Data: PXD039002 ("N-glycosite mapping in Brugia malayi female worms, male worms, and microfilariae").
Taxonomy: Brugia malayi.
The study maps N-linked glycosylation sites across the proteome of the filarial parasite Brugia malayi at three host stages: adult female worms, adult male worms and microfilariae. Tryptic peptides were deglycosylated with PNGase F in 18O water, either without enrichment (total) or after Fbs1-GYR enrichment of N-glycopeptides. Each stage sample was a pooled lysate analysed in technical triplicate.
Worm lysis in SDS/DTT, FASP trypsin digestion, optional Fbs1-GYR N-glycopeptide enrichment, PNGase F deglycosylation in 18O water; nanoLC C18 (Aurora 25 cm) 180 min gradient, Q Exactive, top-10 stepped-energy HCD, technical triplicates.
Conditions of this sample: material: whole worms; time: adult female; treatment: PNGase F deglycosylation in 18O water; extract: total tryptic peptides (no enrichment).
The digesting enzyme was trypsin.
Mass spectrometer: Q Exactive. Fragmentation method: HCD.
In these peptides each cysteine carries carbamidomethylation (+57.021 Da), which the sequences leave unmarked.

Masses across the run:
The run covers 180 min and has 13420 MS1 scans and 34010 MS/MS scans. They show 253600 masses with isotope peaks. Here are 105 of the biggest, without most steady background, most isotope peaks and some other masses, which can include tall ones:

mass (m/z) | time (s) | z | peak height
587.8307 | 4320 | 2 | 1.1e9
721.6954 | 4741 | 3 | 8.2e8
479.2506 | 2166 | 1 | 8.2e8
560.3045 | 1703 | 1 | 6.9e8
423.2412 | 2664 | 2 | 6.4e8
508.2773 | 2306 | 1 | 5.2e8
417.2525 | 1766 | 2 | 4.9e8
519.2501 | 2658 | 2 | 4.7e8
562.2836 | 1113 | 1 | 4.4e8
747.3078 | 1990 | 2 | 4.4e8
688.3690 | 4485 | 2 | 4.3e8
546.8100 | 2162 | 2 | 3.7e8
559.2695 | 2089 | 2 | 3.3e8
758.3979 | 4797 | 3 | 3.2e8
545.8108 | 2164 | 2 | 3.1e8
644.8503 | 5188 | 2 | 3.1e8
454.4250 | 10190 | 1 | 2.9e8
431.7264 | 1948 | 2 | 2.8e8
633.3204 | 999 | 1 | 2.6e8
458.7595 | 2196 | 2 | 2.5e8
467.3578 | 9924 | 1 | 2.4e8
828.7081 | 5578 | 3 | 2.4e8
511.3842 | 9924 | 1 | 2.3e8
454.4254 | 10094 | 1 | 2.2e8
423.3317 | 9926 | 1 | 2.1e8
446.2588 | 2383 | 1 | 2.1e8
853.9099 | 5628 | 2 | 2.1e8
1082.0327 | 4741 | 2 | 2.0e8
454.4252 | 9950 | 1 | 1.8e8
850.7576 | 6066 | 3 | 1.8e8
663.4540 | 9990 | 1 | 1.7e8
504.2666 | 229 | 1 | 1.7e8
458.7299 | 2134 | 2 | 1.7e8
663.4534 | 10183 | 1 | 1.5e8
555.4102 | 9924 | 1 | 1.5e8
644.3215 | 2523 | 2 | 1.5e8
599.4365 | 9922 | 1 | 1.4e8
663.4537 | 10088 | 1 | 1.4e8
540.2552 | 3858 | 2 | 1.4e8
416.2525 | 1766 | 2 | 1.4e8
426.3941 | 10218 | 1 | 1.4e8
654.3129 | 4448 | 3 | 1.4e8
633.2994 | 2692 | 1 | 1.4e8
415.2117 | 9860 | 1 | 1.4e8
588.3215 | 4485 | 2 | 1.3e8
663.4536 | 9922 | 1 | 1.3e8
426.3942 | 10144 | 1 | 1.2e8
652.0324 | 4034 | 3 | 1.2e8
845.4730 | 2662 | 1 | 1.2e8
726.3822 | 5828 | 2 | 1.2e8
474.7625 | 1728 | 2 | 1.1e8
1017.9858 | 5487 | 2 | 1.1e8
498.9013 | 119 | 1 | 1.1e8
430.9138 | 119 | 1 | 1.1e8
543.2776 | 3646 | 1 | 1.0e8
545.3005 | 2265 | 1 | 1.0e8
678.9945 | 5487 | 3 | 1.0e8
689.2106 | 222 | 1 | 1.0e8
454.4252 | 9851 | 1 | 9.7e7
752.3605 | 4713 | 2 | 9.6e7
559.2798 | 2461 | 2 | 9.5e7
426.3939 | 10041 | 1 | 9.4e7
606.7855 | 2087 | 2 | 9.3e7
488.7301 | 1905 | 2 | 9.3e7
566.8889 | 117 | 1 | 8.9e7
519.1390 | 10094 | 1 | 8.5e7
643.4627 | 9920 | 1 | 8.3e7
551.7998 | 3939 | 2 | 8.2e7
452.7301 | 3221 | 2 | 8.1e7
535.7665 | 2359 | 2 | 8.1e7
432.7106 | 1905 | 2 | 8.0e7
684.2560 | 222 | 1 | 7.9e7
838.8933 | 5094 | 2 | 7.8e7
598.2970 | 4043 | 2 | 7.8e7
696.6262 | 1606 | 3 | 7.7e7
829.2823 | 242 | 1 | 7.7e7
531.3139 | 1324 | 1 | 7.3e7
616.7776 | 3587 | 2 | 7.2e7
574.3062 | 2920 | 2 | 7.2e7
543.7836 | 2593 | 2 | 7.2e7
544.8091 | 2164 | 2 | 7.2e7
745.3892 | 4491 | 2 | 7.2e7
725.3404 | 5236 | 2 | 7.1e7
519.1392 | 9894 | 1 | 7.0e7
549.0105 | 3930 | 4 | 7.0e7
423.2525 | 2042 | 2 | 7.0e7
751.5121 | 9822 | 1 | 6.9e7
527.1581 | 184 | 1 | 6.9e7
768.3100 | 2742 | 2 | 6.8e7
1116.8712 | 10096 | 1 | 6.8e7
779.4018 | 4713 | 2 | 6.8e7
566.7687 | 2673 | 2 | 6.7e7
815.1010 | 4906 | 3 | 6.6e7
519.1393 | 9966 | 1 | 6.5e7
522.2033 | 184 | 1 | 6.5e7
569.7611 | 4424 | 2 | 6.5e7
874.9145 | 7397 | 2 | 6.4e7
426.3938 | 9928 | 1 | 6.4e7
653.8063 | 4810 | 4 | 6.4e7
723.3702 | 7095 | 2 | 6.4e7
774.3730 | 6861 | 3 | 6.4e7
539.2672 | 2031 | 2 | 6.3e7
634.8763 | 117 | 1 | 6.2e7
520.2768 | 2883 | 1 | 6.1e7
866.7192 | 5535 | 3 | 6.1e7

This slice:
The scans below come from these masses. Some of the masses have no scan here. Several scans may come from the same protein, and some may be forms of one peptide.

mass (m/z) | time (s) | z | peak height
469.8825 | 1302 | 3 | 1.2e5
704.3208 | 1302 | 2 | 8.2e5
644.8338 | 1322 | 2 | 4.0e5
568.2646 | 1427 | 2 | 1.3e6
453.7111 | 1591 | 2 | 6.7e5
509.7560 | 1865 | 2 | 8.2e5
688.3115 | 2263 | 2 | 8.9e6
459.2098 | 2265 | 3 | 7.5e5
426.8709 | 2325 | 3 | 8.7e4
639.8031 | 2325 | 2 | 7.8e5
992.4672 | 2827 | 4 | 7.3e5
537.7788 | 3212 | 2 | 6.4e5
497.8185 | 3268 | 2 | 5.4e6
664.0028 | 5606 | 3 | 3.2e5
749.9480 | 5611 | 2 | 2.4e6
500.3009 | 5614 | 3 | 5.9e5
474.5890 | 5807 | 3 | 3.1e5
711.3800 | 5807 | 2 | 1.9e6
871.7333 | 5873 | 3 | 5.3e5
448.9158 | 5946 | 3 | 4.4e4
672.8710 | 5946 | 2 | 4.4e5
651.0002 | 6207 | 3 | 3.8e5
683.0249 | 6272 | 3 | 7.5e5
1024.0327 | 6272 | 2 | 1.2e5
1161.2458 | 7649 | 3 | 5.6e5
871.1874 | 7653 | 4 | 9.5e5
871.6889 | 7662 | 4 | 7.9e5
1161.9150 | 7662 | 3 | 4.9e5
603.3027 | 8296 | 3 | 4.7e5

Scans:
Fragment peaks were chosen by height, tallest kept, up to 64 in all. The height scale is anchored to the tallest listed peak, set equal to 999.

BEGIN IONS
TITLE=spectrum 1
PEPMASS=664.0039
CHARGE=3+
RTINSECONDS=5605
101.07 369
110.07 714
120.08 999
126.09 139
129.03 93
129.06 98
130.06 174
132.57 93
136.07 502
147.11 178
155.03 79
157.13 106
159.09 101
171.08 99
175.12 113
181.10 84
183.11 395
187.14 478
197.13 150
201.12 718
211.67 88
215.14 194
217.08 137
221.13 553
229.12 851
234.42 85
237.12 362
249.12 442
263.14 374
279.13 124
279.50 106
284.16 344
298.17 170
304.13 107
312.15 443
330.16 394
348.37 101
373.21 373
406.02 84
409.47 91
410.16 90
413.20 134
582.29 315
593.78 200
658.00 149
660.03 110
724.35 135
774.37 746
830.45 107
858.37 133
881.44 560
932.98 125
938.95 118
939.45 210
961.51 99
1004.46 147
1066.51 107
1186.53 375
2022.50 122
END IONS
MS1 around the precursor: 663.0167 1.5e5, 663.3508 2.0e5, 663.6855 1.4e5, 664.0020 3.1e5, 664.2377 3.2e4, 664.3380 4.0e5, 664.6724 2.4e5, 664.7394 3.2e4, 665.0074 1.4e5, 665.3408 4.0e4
Leading candidate: IDTLTFLSGALCTHSPEK
Assignment confidence: 0.90
Peak labels: [(147.11, "y1"), (373.21, "y3"), (858.37, "y7"), (593.78, "y11++"), (774.37, "y14++"), (881.44, "y16++"), (938.95, "y17++"), (229.12, "b2"), (330.16, "b3"), (312.15, "b3-H2O"), (201.12, "a2"), (658.00, "precursor-H2O+++"), (101.07, "internal-GA-CO"), (129.06, "internal-GA"), (187.14, "internal-TL-CO"), (197.13, "internal-TL-H2O"), (215.14, "internal-TL"), (217.08, "internal-DT"), (221.13, "internal-TF-CO"), (249.12, "internal-TF"), (110.07, "Imm-H"), (120.08, "Imm-F"), (939.45, "y17++ iso1")]

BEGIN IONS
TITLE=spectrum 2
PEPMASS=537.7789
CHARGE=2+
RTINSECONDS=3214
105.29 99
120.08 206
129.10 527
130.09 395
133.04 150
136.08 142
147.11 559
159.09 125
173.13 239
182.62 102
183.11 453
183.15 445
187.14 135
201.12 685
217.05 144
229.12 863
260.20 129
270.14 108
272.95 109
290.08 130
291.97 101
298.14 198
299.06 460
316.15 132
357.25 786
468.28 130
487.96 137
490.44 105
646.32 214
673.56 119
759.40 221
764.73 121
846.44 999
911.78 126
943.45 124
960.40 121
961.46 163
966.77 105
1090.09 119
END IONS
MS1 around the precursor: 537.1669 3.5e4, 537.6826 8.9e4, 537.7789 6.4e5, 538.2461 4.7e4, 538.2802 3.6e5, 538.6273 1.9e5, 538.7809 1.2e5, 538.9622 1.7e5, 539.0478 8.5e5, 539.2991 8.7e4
Leading candidate: LDSLCEPLK
Assignment confidence: 0.99
Peak labels: [(147.11, "y1"), (260.20, "y2"), (357.25, "y3"), (646.32, "y5"), (759.40, "y6"), (846.44, "y7"), (961.46, "y8"), (229.12, "b2"), (316.15, "b3"), (129.10, "y1-H2O"), (130.09, "y1-NH3"), (468.28, "y4-H2O"), (943.45, "y8-H2O"), (298.14, "b3-H2O"), (201.12, "a2"), (290.08, "internal-CE"), (133.04, "Imm-C(cam)")]

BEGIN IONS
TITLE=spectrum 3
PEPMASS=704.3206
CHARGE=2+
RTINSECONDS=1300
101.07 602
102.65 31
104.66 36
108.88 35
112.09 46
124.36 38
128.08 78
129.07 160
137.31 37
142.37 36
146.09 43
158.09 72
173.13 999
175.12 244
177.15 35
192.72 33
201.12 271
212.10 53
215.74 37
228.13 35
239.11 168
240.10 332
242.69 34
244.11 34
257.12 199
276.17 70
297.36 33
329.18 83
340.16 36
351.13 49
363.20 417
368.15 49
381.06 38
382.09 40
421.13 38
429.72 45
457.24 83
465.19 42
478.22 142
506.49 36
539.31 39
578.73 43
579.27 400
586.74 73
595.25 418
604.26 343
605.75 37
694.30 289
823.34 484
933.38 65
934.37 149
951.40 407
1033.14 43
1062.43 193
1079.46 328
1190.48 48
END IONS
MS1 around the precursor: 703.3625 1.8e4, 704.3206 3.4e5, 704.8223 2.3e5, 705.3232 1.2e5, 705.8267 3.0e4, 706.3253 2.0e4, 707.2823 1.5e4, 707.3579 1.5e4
Leading candidate: SLQQQEDTDSTR
Assignment confidence: 0.99
Peak labels: [(175.12, "y1"), (276.17, "y2"), (363.20, "y3"), (478.22, "y4"), (579.27, "y5"), (694.30, "y6"), (823.34, "y7"), (951.40, "y8"), (1079.46, "y9"), (604.26, "y10++"), (201.12, "b2"), (329.18, "b3"), (457.24, "b4"), (158.09, "y1-NH3"), (933.38, "y8-H2O"), (934.37, "y8-NH3"), (1062.43, "y9-NH3"), (1190.48, "y10-NH3"), (595.25, "y10-H2O++"), (173.13, "a2"), (257.12, "internal-QQ"), (101.07, "Imm-Q"), (112.09, "Imm-R-NH3")]

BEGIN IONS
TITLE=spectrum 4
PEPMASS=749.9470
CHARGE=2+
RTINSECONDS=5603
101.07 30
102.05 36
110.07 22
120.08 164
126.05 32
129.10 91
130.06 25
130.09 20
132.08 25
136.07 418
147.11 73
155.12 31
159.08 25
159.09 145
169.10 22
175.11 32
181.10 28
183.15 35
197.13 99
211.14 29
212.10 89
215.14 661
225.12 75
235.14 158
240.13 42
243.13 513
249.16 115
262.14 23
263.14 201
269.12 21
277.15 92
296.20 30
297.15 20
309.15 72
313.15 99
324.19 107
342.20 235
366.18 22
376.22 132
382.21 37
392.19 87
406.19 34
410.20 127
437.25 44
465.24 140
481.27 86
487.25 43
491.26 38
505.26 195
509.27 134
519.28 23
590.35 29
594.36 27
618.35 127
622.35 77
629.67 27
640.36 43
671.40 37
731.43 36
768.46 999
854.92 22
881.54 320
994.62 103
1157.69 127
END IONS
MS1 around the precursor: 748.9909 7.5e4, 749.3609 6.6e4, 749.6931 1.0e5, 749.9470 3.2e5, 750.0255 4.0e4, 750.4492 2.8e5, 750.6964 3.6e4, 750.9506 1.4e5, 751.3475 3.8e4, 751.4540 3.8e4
Leading candidate: EIVYIIPPNTVLK
Assignment confidence: 0.99
Peak labels: [(147.11, "y1"), (671.40, "y6"), (768.46, "y7"), (881.54, "y8"), (994.62, "y9"), (1157.69, "y10"), (243.13, "b2"), (342.20, "b3"), (505.26, "b4"), (618.35, "b5"), (731.43, "b6"), (129.10, "y1-H2O"), (130.09, "y1-NH3"), (376.22, "y7-NH3++"), (225.12, "b2-H2O"), (324.19, "b3-H2O"), (487.25, "b4-H2O"), (102.05, "a1"), (215.14, "a2"), (590.35, "a5"), (183.15, "internal-IP-CO"), (211.14, "internal-IP"), (212.10, "internal-PN"), (235.14, "internal-VY-CO"), (249.16, "internal-YI-CO"), (263.14, "internal-VY"), (277.15, "internal-YI"), (309.15, "internal-PPN"), (313.15, "internal-PNT"), (410.20, "internal-PPNT"), (509.27, "internal-PPNTV"), (622.35, "internal-PPNTVL"), (136.07, "Imm-Y")]

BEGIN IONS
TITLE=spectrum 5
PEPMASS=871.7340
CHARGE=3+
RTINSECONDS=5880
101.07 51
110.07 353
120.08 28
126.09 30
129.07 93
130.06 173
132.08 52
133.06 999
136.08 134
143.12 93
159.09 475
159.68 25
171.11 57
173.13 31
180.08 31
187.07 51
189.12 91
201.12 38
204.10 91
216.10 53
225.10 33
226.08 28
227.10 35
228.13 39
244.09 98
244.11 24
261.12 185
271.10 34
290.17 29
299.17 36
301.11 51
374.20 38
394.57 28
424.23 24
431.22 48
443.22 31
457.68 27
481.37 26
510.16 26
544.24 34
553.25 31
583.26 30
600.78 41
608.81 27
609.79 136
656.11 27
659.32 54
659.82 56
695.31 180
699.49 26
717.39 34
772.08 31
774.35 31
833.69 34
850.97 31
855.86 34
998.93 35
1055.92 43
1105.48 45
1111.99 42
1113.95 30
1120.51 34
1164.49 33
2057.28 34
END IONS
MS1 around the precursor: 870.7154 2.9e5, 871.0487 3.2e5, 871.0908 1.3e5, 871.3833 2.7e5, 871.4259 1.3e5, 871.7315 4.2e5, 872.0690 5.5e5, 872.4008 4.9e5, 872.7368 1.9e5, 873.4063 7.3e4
Leading candidate: DQGGIHSPPESLVYDGENTWGIGAN
Assignment confidence: 0.99
Peak labels: [(133.06, "y1"), (204.10, "y2"), (261.12, "y3"), (374.20, "y4"), (431.22, "y5"), (244.09, "b2"), (301.11, "b3"), (695.31, "b7"), (1105.48, "b11"), (553.25, "b11++"), (609.79, "b12++"), (659.32, "b13++"), (187.07, "y2-NH3"), (226.08, "b2-H2O"), (774.35, "b8-H2O"), (544.24, "b11-H2O++"), (600.78, "b12-H2O++"), (1111.99, "b21-NH3++"), (216.10, "a2"), (129.07, "internal-GA"), (143.12, "internal-GI-CO"), (171.11, "internal-GI"), (173.13, "internal-SL-CO"), (201.12, "internal-SL"), (225.10, "internal-HS"), (227.10, "internal-PE"), (228.13, "internal-GGI"), (244.11, "internal-WG"), (299.17, "internal-GIGA"), (101.07, "Imm-Q"), (110.07, "Imm-H"), (136.08, "Imm-Y"), (159.09, "Imm-W"), (659.82, "b13++ iso1")]

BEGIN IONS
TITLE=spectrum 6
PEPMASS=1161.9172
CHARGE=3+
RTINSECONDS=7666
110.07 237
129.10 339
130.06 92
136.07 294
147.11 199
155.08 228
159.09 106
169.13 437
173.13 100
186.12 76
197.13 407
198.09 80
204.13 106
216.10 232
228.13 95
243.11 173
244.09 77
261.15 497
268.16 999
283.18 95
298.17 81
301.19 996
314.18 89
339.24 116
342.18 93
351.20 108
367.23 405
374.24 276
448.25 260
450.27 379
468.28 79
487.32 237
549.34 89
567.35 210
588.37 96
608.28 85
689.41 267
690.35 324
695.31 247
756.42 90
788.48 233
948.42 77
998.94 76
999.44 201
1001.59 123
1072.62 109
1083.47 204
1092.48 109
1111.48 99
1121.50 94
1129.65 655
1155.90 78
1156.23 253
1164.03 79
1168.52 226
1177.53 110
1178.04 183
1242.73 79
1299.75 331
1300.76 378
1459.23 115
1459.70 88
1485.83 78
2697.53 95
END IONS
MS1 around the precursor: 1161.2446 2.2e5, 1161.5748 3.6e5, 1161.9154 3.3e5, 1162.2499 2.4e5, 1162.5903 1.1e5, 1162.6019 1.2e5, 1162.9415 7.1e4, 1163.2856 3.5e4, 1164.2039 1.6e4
Leading candidate: DQGGIHSPPESLVYDGENTWGIGANVVTTLINK via the M+2 peak
Assignment confidence: 0.98
Peak labels: [(147.11, "y1"), (261.15, "y2"), (374.24, "y3"), (487.32, "y4"), (588.37, "y5"), (689.41, "y6"), (788.48, "y7"), (1001.59, "y9"), (1072.62, "y10"), (1129.65, "y11"), (1242.73, "y12"), (1299.75, "y13"), (1485.83, "y14"), (244.09, "b2"), (608.28, "b6"), (695.31, "b7"), (948.42, "b18++"), (998.94, "b19++"), (129.10, "y1-H2O"), (1083.47, "b20-NH3++"), (1111.48, "b21-H2O++"), (1168.52, "b22-NH3++"), (216.10, "a2"), (228.13, "internal-GGI"), (243.11, "internal-QGG"), (342.18, "internal-GANV"), (110.07, "Imm-H"), (136.07, "Imm-Y"), (159.09, "Imm-W"), (999.44, "b19++ iso1"), (1300.76, "y13 iso1")]

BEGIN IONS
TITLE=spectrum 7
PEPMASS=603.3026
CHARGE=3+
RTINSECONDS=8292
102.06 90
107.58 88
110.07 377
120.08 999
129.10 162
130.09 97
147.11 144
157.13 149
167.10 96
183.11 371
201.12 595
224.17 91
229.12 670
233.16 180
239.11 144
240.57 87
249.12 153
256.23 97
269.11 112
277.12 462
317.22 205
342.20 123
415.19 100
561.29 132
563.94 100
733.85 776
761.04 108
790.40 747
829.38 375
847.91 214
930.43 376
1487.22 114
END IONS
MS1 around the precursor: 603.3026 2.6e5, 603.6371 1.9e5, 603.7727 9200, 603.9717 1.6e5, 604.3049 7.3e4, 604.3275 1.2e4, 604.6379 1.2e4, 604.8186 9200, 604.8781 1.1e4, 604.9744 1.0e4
Leading candidate: LDIFEFITHMEDGLK
Assignment confidence: 0.99
Peak labels: [(147.11, "y1"), (317.22, "y3"), (561.29, "y5"), (829.38, "y7"), (415.19, "y7++"), (930.43, "y8"), (733.85, "y12++"), (790.40, "y13++"), (847.91, "y14++"), (229.12, "b2"), (342.20, "b3"), (129.10, "y1-H2O"), (130.09, "y1-NH3"), (201.12, "a2"), (239.11, "internal-TH"), (249.12, "internal-FE-CO"), (269.11, "internal-HM"), (277.12, "internal-FE"), (102.06, "Imm-E"), (110.07, "Imm-H"), (120.08, "Imm-F")]

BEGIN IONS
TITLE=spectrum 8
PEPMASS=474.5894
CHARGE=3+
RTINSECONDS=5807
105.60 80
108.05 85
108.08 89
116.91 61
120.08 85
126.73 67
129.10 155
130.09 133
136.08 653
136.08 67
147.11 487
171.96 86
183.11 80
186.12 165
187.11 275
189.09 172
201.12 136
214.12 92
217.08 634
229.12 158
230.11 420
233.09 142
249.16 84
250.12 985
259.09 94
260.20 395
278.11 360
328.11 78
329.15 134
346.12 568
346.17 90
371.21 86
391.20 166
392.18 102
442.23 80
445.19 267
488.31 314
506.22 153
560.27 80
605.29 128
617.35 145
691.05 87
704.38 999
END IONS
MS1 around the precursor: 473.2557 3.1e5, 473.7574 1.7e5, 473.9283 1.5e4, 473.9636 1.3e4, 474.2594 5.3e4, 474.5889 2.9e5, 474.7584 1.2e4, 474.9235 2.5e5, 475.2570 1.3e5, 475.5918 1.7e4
Leading candidate: NYIDVLSEEVIK
Assignment confidence: 0.99
Peak labels: [(147.11, "y1"), (260.20, "y2"), (488.31, "y4"), (617.35, "y5"), (704.38, "y6"), (278.11, "b2"), (391.20, "b3"), (506.22, "b4"), (605.29, "b5"), (129.10, "y1-H2O"), (130.09, "y1-NH3"), (250.12, "a2"), (183.11, "internal-LS-H2O"), (189.09, "internal-SE-CO"), (201.12, "internal-LS"), (217.08, "internal-SE"), (229.12, "internal-ID"), (259.09, "internal-EE"), (328.11, "internal-SEE-H2O"), (346.12, "internal-SEE"), (392.18, "internal-YID"), (445.19, "internal-SEEV"), (136.08, "Imm-Y")]

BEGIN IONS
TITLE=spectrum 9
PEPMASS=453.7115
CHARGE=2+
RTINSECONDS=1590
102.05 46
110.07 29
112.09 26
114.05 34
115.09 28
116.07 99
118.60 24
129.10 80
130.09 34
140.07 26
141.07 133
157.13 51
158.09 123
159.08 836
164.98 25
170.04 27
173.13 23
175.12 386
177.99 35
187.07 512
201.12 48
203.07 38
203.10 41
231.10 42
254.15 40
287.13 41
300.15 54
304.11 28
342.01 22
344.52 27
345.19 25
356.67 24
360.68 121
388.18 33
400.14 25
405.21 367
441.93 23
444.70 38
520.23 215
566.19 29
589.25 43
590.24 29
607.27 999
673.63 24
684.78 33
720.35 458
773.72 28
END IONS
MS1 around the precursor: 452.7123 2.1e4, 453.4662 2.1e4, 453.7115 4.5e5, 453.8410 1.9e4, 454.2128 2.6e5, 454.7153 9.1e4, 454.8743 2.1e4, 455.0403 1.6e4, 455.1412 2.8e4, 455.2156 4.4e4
Leading candidate: DALSDTER
Assignment confidence: 0.99
Peak labels: [(175.12, "y1"), (405.21, "y3"), (520.23, "y4"), (607.27, "y5"), (720.35, "y6"), (360.68, "y6++"), (187.07, "b2"), (300.15, "b3"), (158.09, "y1-NH3"), (287.13, "y2-NH3"), (388.18, "y3-NH3"), (589.25, "y5-H2O"), (590.24, "y5-NH3"), (159.08, "a2"), (444.70, "precursor-H2O++"), (173.13, "internal-LS-CO"), (201.12, "internal-LS"), (203.07, "internal-SD"), (203.10, "internal-TE-CO"), (231.10, "internal-TE"), (304.11, "internal-SDT"), (102.05, "Imm-E"), (112.09, "Imm-R-NH3")]

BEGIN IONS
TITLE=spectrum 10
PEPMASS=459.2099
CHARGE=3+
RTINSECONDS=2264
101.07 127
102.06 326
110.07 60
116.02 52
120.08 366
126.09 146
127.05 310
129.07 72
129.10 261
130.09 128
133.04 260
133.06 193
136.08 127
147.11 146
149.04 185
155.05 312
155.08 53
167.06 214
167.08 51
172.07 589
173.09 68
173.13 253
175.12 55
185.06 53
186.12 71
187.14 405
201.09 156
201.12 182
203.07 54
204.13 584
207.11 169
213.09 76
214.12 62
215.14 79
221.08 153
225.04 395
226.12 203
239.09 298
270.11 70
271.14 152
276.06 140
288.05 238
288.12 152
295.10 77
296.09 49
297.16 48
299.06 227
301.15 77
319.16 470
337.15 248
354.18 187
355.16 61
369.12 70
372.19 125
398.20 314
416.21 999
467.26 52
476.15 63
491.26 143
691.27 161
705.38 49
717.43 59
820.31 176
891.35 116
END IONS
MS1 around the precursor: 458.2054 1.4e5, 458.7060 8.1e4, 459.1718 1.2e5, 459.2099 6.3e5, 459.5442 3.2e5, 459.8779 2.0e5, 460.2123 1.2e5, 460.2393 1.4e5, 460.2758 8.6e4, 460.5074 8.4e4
Leading candidate: GNVTIAECDPN[Deamidated]GK
Assignment confidence: 0.99
Peak labels: [(147.11, "y1"), (204.13, "y2"), (319.16, "y3"), (416.21, "y4"), (691.27, "y6"), (820.31, "y7"), (891.35, "y8"), (172.07, "b2"), (271.14, "b3"), (372.19, "b4"), (129.10, "y1-H2O"), (130.09, "y1-NH3"), (186.12, "y2-H2O"), (301.15, "y3-H2O"), (398.20, "y4-H2O"), (155.05, "b2-NH3"), (354.18, "b4-H2O"), (355.16, "b4-NH3"), (467.26, "b5-H2O"), (270.11, "internal-PN[Deamidated]G"), (476.15, "internal-AECD"), (102.06, "Imm-E"), (133.04, "Imm-C(cam)")]

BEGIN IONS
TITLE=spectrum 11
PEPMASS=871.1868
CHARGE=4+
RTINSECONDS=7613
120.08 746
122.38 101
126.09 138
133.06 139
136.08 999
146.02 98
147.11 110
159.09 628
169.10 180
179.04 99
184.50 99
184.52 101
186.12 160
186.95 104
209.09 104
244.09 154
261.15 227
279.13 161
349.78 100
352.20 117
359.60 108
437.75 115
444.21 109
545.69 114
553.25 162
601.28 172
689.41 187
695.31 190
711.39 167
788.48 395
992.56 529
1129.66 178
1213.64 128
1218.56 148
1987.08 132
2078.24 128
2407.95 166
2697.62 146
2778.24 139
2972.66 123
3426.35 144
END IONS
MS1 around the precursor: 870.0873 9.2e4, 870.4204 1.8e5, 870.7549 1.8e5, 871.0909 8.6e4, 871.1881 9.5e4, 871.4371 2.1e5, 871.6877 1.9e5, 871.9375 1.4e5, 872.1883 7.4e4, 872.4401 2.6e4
Relative to scan 5, this peptide measures about 868.54 Da heavier. Shared peaks include that scan's b2, b7 and b11++. Moved by the same mass: that scan's y3 to 1129.66 (y11 here).
Leading candidate: DQGGIHSPPESLVYDGENTWGIGANVVTTLINK
Assignment confidence: 0.90
Peak labels: [(147.11, "y1"), (261.15, "y2"), (689.41, "y6"), (788.48, "y7"), (1129.66, "y11"), (244.09, "b2"), (695.31, "b7"), (553.25, "b11++"), (1218.56, "b12"), (601.28, "b12-NH3++"), (136.08, "Imm-Y"), (159.09, "Imm-W")]

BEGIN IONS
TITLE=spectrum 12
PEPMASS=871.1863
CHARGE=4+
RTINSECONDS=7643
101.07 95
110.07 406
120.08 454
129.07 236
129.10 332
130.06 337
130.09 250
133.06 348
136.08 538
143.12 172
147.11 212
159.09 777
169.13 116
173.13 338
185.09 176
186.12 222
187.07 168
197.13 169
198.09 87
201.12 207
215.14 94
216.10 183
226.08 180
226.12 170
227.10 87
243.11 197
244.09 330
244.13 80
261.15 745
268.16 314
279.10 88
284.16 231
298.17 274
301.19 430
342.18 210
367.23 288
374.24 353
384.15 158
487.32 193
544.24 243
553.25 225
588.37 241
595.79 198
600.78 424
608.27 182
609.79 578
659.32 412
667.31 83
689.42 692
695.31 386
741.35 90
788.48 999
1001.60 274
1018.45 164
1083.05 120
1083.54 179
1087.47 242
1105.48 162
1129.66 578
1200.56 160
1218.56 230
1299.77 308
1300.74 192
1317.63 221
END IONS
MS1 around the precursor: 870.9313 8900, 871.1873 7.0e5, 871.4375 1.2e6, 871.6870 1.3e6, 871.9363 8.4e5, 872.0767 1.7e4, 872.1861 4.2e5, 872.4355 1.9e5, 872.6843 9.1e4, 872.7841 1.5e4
The same precursor as scan 11. The peaks in common include scan 11's b7, b11++, b12, y1, y2, y6, y7 and y11.
Leading candidate: DQGGIHSPPESLVYDGENTWGIGANVVTTLINK
Assignment confidence: 0.99
Peak labels: [(147.11, "y1"), (261.15, "y2"), (374.24, "y3"), (487.32, "y4"), (588.37, "y5"), (689.42, "y6"), (788.48, "y7"), (1001.60, "y9"), (1129.66, "y11"), (1299.77, "y13"), (1083.05, "y20++"), (244.09, "b2"), (608.27, "b6"), (695.31, "b7"), (1018.45, "b10"), (1105.48, "b11"), (553.25, "b11++"), (1218.56, "b12"), (609.79, "b12++"), (1317.63, "b13"), (659.32, "b13++"), (129.10, "y1-H2O"), (130.09, "y1-NH3"), (244.13, "y2-NH3"), (226.08, "b2-H2O"), (1087.47, "b11-H2O"), (544.24, "b11-H2O++"), (1200.56, "b12-H2O"), (600.78, "b12-H2O++"), (216.10, "a2"), (667.31, "a7"), (129.07, "internal-GA"), (173.13, "internal-SL-CO"), (185.09, "internal-SP"), (187.07, "internal-GE"), (197.13, "internal-TL-H2O"), (201.12, "internal-SL"), (215.14, "internal-TL"), (227.10, "internal-PE"), (243.11, "internal-QGG"), (279.10, "internal-YD"), (342.18, "internal-GANV"), (101.07, "Imm-Q"), (110.07, "Imm-H"), (136.08, "Imm-Y"), (159.09, "Imm-W")]

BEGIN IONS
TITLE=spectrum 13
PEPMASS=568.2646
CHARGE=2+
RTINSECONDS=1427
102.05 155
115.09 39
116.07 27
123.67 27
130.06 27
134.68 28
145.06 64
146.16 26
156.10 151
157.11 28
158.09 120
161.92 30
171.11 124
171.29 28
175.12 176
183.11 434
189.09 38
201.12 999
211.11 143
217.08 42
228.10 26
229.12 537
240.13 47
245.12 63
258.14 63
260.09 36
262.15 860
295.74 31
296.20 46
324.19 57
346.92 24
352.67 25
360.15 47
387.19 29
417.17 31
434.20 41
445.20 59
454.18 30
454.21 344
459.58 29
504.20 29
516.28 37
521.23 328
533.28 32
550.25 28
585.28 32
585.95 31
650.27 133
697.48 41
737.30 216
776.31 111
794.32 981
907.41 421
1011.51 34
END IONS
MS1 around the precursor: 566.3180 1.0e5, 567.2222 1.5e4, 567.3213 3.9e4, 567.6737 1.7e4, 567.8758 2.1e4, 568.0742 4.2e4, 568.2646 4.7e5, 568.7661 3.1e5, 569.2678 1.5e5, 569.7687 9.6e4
Leading candidate: EVIGSESGDSR
Assignment confidence: 0.99
Peak labels: [(175.12, "y1"), (262.15, "y2"), (434.20, "y4"), (521.23, "y5"), (650.27, "y6"), (737.30, "y7"), (794.32, "y8"), (907.41, "y9"), (454.21, "y9++"), (229.12, "b2"), (157.11, "y1-H2O"), (158.09, "y1-NH3"), (245.12, "y2-NH3"), (360.15, "y3-NH3"), (417.17, "y4-NH3"), (504.20, "y5-NH3"), (776.31, "y8-H2O"), (445.20, "y9-H2O++"), (211.11, "b2-H2O"), (324.19, "b3-H2O"), (102.05, "a1"), (201.12, "a2"), (145.06, "internal-GS"), (171.11, "internal-IG"), (189.09, "internal-SE-CO"), (217.08, "internal-SE"), (240.13, "internal-IGS-H2O"), (258.14, "internal-IGS"), (260.09, "internal-SGD"), (387.19, "internal-IGSE")]

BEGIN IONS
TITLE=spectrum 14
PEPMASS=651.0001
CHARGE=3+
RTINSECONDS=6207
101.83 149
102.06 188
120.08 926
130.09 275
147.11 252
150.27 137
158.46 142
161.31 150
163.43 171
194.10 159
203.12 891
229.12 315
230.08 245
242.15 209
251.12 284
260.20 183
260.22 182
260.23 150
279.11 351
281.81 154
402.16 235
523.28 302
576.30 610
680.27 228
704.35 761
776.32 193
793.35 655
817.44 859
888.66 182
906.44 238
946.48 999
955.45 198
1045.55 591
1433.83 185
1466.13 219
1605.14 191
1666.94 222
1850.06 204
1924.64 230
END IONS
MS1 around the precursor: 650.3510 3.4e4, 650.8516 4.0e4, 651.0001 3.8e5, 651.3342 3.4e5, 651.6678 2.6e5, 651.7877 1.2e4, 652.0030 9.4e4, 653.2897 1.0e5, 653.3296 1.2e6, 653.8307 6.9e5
Leading candidate: FMATNDLIVELQNDSIK
Assignment confidence: 0.99
Peak labels: [(147.11, "y1"), (260.20, "y2"), (576.30, "y5"), (704.35, "y6"), (817.44, "y7"), (946.48, "y8"), (1045.55, "y9"), (523.28, "y9++"), (279.11, "b2"), (680.27, "b6"), (793.35, "b7"), (906.44, "b8"), (130.09, "y1-NH3"), (776.32, "b7-NH3"), (251.12, "a2"), (229.12, "internal-DL"), (230.08, "internal-ND"), (242.15, "internal-LQ"), (402.16, "internal-ATND"), (102.06, "Imm-E"), (120.08, "Imm-F")]

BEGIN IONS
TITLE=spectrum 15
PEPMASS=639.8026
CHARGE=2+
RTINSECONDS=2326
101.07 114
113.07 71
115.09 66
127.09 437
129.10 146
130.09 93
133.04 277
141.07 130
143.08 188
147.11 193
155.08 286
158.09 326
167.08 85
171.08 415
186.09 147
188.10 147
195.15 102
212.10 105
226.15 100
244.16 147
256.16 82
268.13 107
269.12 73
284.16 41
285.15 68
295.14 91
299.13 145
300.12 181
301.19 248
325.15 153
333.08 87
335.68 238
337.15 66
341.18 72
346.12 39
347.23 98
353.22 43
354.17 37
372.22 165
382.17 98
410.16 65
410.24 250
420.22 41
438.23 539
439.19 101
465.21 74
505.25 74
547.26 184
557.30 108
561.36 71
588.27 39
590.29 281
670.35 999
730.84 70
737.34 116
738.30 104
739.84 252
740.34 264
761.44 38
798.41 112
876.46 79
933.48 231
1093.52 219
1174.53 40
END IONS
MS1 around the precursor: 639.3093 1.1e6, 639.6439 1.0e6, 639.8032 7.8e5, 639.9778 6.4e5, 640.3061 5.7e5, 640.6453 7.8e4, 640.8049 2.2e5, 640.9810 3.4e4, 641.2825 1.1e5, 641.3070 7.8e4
Leading candidate: NACGDAETITVK
Assignment confidence: 0.99
Peak labels: [(147.11, "y1"), (347.23, "y3"), (561.36, "y5"), (761.44, "y7"), (876.46, "y8"), (933.48, "y9"), (1093.52, "y10"), (547.26, "y10++"), (186.09, "b2"), (346.12, "b3"), (129.10, "y1-H2O"), (130.09, "y1-NH3"), (158.09, "a2"), (133.04, "Imm-C(cam)")]

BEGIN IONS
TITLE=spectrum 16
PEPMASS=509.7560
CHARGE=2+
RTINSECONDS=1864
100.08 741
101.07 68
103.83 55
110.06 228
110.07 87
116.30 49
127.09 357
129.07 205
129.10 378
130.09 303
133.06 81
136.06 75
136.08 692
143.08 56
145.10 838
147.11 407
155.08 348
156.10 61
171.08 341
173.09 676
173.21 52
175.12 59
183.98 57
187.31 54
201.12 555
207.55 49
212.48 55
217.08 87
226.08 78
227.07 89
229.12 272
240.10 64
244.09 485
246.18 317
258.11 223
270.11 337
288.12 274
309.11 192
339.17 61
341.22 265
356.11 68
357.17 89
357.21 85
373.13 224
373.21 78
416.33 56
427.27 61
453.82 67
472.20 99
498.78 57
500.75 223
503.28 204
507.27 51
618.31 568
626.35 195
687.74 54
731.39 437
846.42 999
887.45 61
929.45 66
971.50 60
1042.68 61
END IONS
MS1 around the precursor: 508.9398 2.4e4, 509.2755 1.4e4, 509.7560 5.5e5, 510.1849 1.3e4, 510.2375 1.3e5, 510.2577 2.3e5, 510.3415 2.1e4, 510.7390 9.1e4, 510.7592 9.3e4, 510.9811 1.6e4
Leading candidate: ATDIDQEVK
Assignment confidence: 0.99
Peak labels: [(147.11, "y1"), (246.18, "y2"), (503.28, "y4"), (618.31, "y5"), (731.39, "y6"), (846.42, "y7"), (173.09, "b2"), (288.12, "b3"), (129.10, "y1-H2O"), (130.09, "y1-NH3"), (357.21, "y3-H2O"), (929.45, "y8-H2O"), (155.08, "b2-H2O"), (270.11, "b3-H2O"), (145.10, "a2"), (500.75, "precursor-H2O++"), (201.12, "internal-DI-CO"), (217.08, "internal-TD"), (229.12, "internal-DI"), (240.10, "internal-QE-H2O"), (244.09, "internal-DQ"), (258.11, "internal-QE"), (357.17, "internal-IDQ"), (373.13, "internal-DQE"), (472.20, "internal-DIDQ"), (101.07, "Imm-Q")]

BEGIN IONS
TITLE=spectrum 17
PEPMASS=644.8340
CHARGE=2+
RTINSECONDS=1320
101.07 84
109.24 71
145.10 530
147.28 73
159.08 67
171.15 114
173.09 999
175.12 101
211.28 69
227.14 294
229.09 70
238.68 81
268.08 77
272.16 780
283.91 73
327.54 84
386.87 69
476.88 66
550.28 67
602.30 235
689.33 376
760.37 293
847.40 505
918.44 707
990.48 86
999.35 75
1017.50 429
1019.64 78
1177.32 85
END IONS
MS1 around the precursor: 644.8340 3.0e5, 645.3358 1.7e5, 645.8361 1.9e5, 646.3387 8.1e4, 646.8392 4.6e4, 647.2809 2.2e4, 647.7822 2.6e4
Leading candidate: TAVVASASGQQNR
Assignment confidence: 0.99
Peak labels: [(175.12, "y1"), (602.30, "y5"), (689.33, "y6"), (760.37, "y7"), (847.40, "y8"), (918.44, "y9"), (1017.50, "y10"), (173.09, "b2"), (272.16, "b3"), (550.28, "y11-NH3++"), (145.10, "a2"), (159.08, "internal-AS"), (101.07, "Imm-Q")]

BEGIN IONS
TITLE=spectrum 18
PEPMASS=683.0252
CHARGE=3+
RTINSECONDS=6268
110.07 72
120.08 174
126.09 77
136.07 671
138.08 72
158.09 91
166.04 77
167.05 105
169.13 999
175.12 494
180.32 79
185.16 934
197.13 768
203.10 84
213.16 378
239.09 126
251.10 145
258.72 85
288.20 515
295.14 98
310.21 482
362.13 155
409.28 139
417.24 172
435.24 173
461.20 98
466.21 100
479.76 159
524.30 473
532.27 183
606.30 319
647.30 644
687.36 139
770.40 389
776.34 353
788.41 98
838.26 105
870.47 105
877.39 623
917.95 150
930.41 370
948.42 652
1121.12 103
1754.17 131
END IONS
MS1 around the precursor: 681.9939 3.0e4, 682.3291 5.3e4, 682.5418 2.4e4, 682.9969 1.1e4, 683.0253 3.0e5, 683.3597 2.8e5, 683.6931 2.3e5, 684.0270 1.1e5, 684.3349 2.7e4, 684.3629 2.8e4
Leading candidate: LVPVLVDYTVATEDDELR
Assignment confidence: 0.99
Peak labels: [(175.12, "y1"), (288.20, "y2"), (417.24, "y3"), (532.27, "y4"), (647.30, "y5"), (776.34, "y6"), (877.39, "y7"), (948.42, "y8"), (917.95, "y16++"), (213.16, "b2"), (310.21, "b3"), (409.28, "b4"), (158.09, "y1-NH3"), (930.41, "y8-H2O"), (185.16, "a2"), (169.13, "internal-VP-CO"), (197.13, "internal-VP"), (524.30, "internal-PVLVD"), (687.36, "internal-PVLVDY"), (136.07, "Imm-Y")]

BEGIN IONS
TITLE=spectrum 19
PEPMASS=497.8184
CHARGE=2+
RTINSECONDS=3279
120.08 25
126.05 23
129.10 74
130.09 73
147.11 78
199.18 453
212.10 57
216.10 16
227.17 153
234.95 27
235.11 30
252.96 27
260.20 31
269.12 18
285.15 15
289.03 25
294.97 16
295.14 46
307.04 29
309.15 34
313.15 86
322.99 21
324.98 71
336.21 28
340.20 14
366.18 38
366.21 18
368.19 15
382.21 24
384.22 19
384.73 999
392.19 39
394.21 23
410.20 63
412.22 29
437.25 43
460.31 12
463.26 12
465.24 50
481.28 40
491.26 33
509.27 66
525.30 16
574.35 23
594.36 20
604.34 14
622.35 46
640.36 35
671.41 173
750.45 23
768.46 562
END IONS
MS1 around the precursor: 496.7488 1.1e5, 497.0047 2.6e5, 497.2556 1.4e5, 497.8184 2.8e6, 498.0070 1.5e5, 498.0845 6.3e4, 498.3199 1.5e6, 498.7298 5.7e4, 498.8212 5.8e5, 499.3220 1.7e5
Relative to scan 4, this peptide measures about 504.26 Da lighter. The peaks in common include that scan's y1, y6 and y7. Moved by the same mass: scan 4's b6 to 227.17 (b2 here).
Leading candidate: IIPPNTVLK
Assignment confidence: 0.99
Peak labels: [(147.11, "y1"), (260.20, "y2"), (460.31, "y4"), (574.35, "y5"), (671.41, "y6"), (336.21, "y6++"), (768.46, "y7"), (384.73, "y7++"), (227.17, "b2"), (129.10, "y1-H2O"), (130.09, "y1-NH3"), (750.45, "y7-H2O"), (199.18, "a2"), (212.10, "internal-PN"), (216.10, "internal-NT"), (295.14, "internal-PNT-H2O"), (309.15, "internal-PPN"), (313.15, "internal-PNT"), (410.20, "internal-PPNT"), (412.22, "internal-PNTV"), (509.27, "internal-PPNTV"), (525.30, "internal-PNTVL"), (622.35, "internal-PPNTVL")]

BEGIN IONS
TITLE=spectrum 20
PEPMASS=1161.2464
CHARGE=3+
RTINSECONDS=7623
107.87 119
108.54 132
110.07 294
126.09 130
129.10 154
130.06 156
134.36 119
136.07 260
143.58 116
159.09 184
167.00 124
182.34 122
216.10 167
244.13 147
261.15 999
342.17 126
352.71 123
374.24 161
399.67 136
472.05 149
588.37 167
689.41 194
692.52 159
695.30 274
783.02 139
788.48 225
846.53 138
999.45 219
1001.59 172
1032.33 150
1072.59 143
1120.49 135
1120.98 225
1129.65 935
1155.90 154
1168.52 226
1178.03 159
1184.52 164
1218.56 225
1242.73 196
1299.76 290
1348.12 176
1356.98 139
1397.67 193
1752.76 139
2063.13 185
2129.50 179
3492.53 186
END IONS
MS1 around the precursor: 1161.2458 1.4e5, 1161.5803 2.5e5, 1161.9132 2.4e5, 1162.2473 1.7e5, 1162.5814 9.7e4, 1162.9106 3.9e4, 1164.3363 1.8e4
The same neutral mass as scan 11, at another charge and at about the same time. Shared peaks include that scan's b7, b12, y2, y6, y7 and y11.
Leading candidate: DQGGIHSPPESLVYDGENTWGIGANVVTTLINK
Assignment confidence: 0.90
Peak labels: [(261.15, "y2"), (374.24, "y3"), (588.37, "y5"), (689.41, "y6"), (788.48, "y7"), (1001.59, "y9"), (1129.65, "y11"), (1242.73, "y12"), (1299.76, "y13"), (695.30, "b7"), (1218.56, "b12"), (1120.49, "b21++"), (129.10, "y1-H2O"), (244.13, "y2-NH3"), (1168.52, "b22-NH3++"), (216.10, "a2"), (342.17, "internal-GANV"), (110.07, "Imm-H"), (136.07, "Imm-Y"), (159.09, "Imm-W"), (1120.98, "b21++ iso1")]

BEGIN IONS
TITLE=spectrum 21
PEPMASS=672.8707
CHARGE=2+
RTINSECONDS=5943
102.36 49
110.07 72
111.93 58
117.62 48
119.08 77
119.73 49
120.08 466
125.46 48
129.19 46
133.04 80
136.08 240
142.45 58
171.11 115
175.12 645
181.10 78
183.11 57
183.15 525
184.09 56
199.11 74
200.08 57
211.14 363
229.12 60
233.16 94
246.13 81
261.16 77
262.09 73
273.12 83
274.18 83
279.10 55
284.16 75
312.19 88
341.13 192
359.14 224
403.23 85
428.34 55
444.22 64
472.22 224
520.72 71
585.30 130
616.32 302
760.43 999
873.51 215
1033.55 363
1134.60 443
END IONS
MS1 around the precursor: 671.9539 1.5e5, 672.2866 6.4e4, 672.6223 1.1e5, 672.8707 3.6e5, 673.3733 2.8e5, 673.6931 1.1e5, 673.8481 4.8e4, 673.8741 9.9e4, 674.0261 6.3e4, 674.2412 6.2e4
Leading candidate: LPTCLPIFLDR
Assignment confidence: 0.99
Peak labels: [(175.12, "y1"), (403.23, "y3"), (760.43, "y6"), (873.51, "y7"), (1033.55, "y8"), (1134.60, "y9"), (616.32, "y10++"), (211.14, "b2"), (312.19, "b3"), (472.22, "b4"), (585.30, "b5"), (273.12, "y2-NH3"), (183.15, "a2"), (444.22, "a4"), (171.11, "internal-PT-CO"), (181.10, "internal-PT-H2O"), (199.11, "internal-PT"), (229.12, "internal-LD"), (233.16, "internal-IF-CO"), (261.16, "internal-IF"), (262.09, "internal-TC"), (341.13, "internal-PTC-H2O"), (359.14, "internal-PTC"), (120.08, "Imm-F"), (133.04, "Imm-C(cam)")]

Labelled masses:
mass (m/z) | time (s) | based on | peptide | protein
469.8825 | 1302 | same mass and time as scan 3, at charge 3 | SLQQQEDTDSTR | bma-ifb-1
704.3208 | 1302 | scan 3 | SLQQQEDTDSTR | bma-ifb-1
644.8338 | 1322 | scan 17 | TAVVASASGQQNR | bma-cand-1
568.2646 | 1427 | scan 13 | EVIGSESGDSR | bma-cand-1
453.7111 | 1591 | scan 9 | DALSDTER | bma-cand-1
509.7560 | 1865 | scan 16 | ATDIDQEVK | bma-cand-1
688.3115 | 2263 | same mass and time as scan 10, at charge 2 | GNVTIAECDPN[Deamidated]GK | bma-ifb-1
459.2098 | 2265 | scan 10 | GNVTIAECDPN[Deamidated]GK | bma-ifb-1
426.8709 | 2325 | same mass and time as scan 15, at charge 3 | NACGDAETITVK | bma-cand-1
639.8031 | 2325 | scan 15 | NACGDAETITVK | bma-cand-1
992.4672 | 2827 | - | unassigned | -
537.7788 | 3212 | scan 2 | LDSLCEPLK | bma-cand-1
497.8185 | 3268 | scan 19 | IIPPNTVLK | bma-ifb-1
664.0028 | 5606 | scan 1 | IDTLTFLSGALCTHSPEK | bma-cand-1
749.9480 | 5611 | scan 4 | EIVYIIPPNTVLK | bma-ifb-1
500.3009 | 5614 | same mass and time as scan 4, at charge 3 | EIVYIIPPNTVLK | bma-ifb-1
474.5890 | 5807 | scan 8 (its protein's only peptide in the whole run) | NYIDVLSEEVIK | bma-sca-1 (rests on one peptide)
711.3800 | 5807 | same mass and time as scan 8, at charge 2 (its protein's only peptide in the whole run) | NYIDVLSEEVIK | bma-sca-1 (rests on one peptide)
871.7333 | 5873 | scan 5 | DQGGIHSPPESLVYDGENTWGIGAN | bma-ifb-1
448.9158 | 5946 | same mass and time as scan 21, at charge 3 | LPTCLPIFLDR | bma-cand-1
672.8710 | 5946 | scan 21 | LPTCLPIFLDR | bma-cand-1
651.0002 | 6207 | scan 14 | FMATNDLIVELQNDSIK | bma-cand-1
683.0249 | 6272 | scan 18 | LVPVLVDYTVATEDDELR | bma-cand-1
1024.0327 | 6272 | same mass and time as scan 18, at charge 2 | LVPVLVDYTVATEDDELR | bma-cand-1
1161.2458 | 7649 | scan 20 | DQGGIHSPPESLVYDGENTWGIGANVVTTLINK | bma-ifb-1
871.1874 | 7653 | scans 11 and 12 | DQGGIHSPPESLVYDGENTWGIGANVVTTLINK | bma-ifb-1
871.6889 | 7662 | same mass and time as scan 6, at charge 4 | DQGGIHSPPESLVYDGENTWGIGANVVTTLINK via the M+2 peak | bma-ifb-1
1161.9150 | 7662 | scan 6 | DQGGIHSPPESLVYDGENTWGIGANVVTTLINK via the M+2 peak | bma-ifb-1
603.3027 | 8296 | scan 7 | LDIFEFITHMEDGLK | bma-cand-1

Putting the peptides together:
- Scans 1, 2, 7, 9, 13, 14, 15, 16, 17, 18 and 21: 11 peptides of Bm7212 (bma-cand-1, A0A0K0JRD2). These scans cover residues 21-37, 135-142, 254-271, 428-439, 526-543, 610-618, 640-650, 835-847, 952-962, 1142-1156 and 1184-1192 of its 1273 residues.
- Scans 3, 4, 5, 6, 10, 11, 12, 19 and 20: 6 peptides of BMA-IFB-1, isoform b (bma-ifb-1, A0A0J9XVJ6). These scans cover residues 449-460, 478-490, 519-531 and 542-574 of its 591 residues.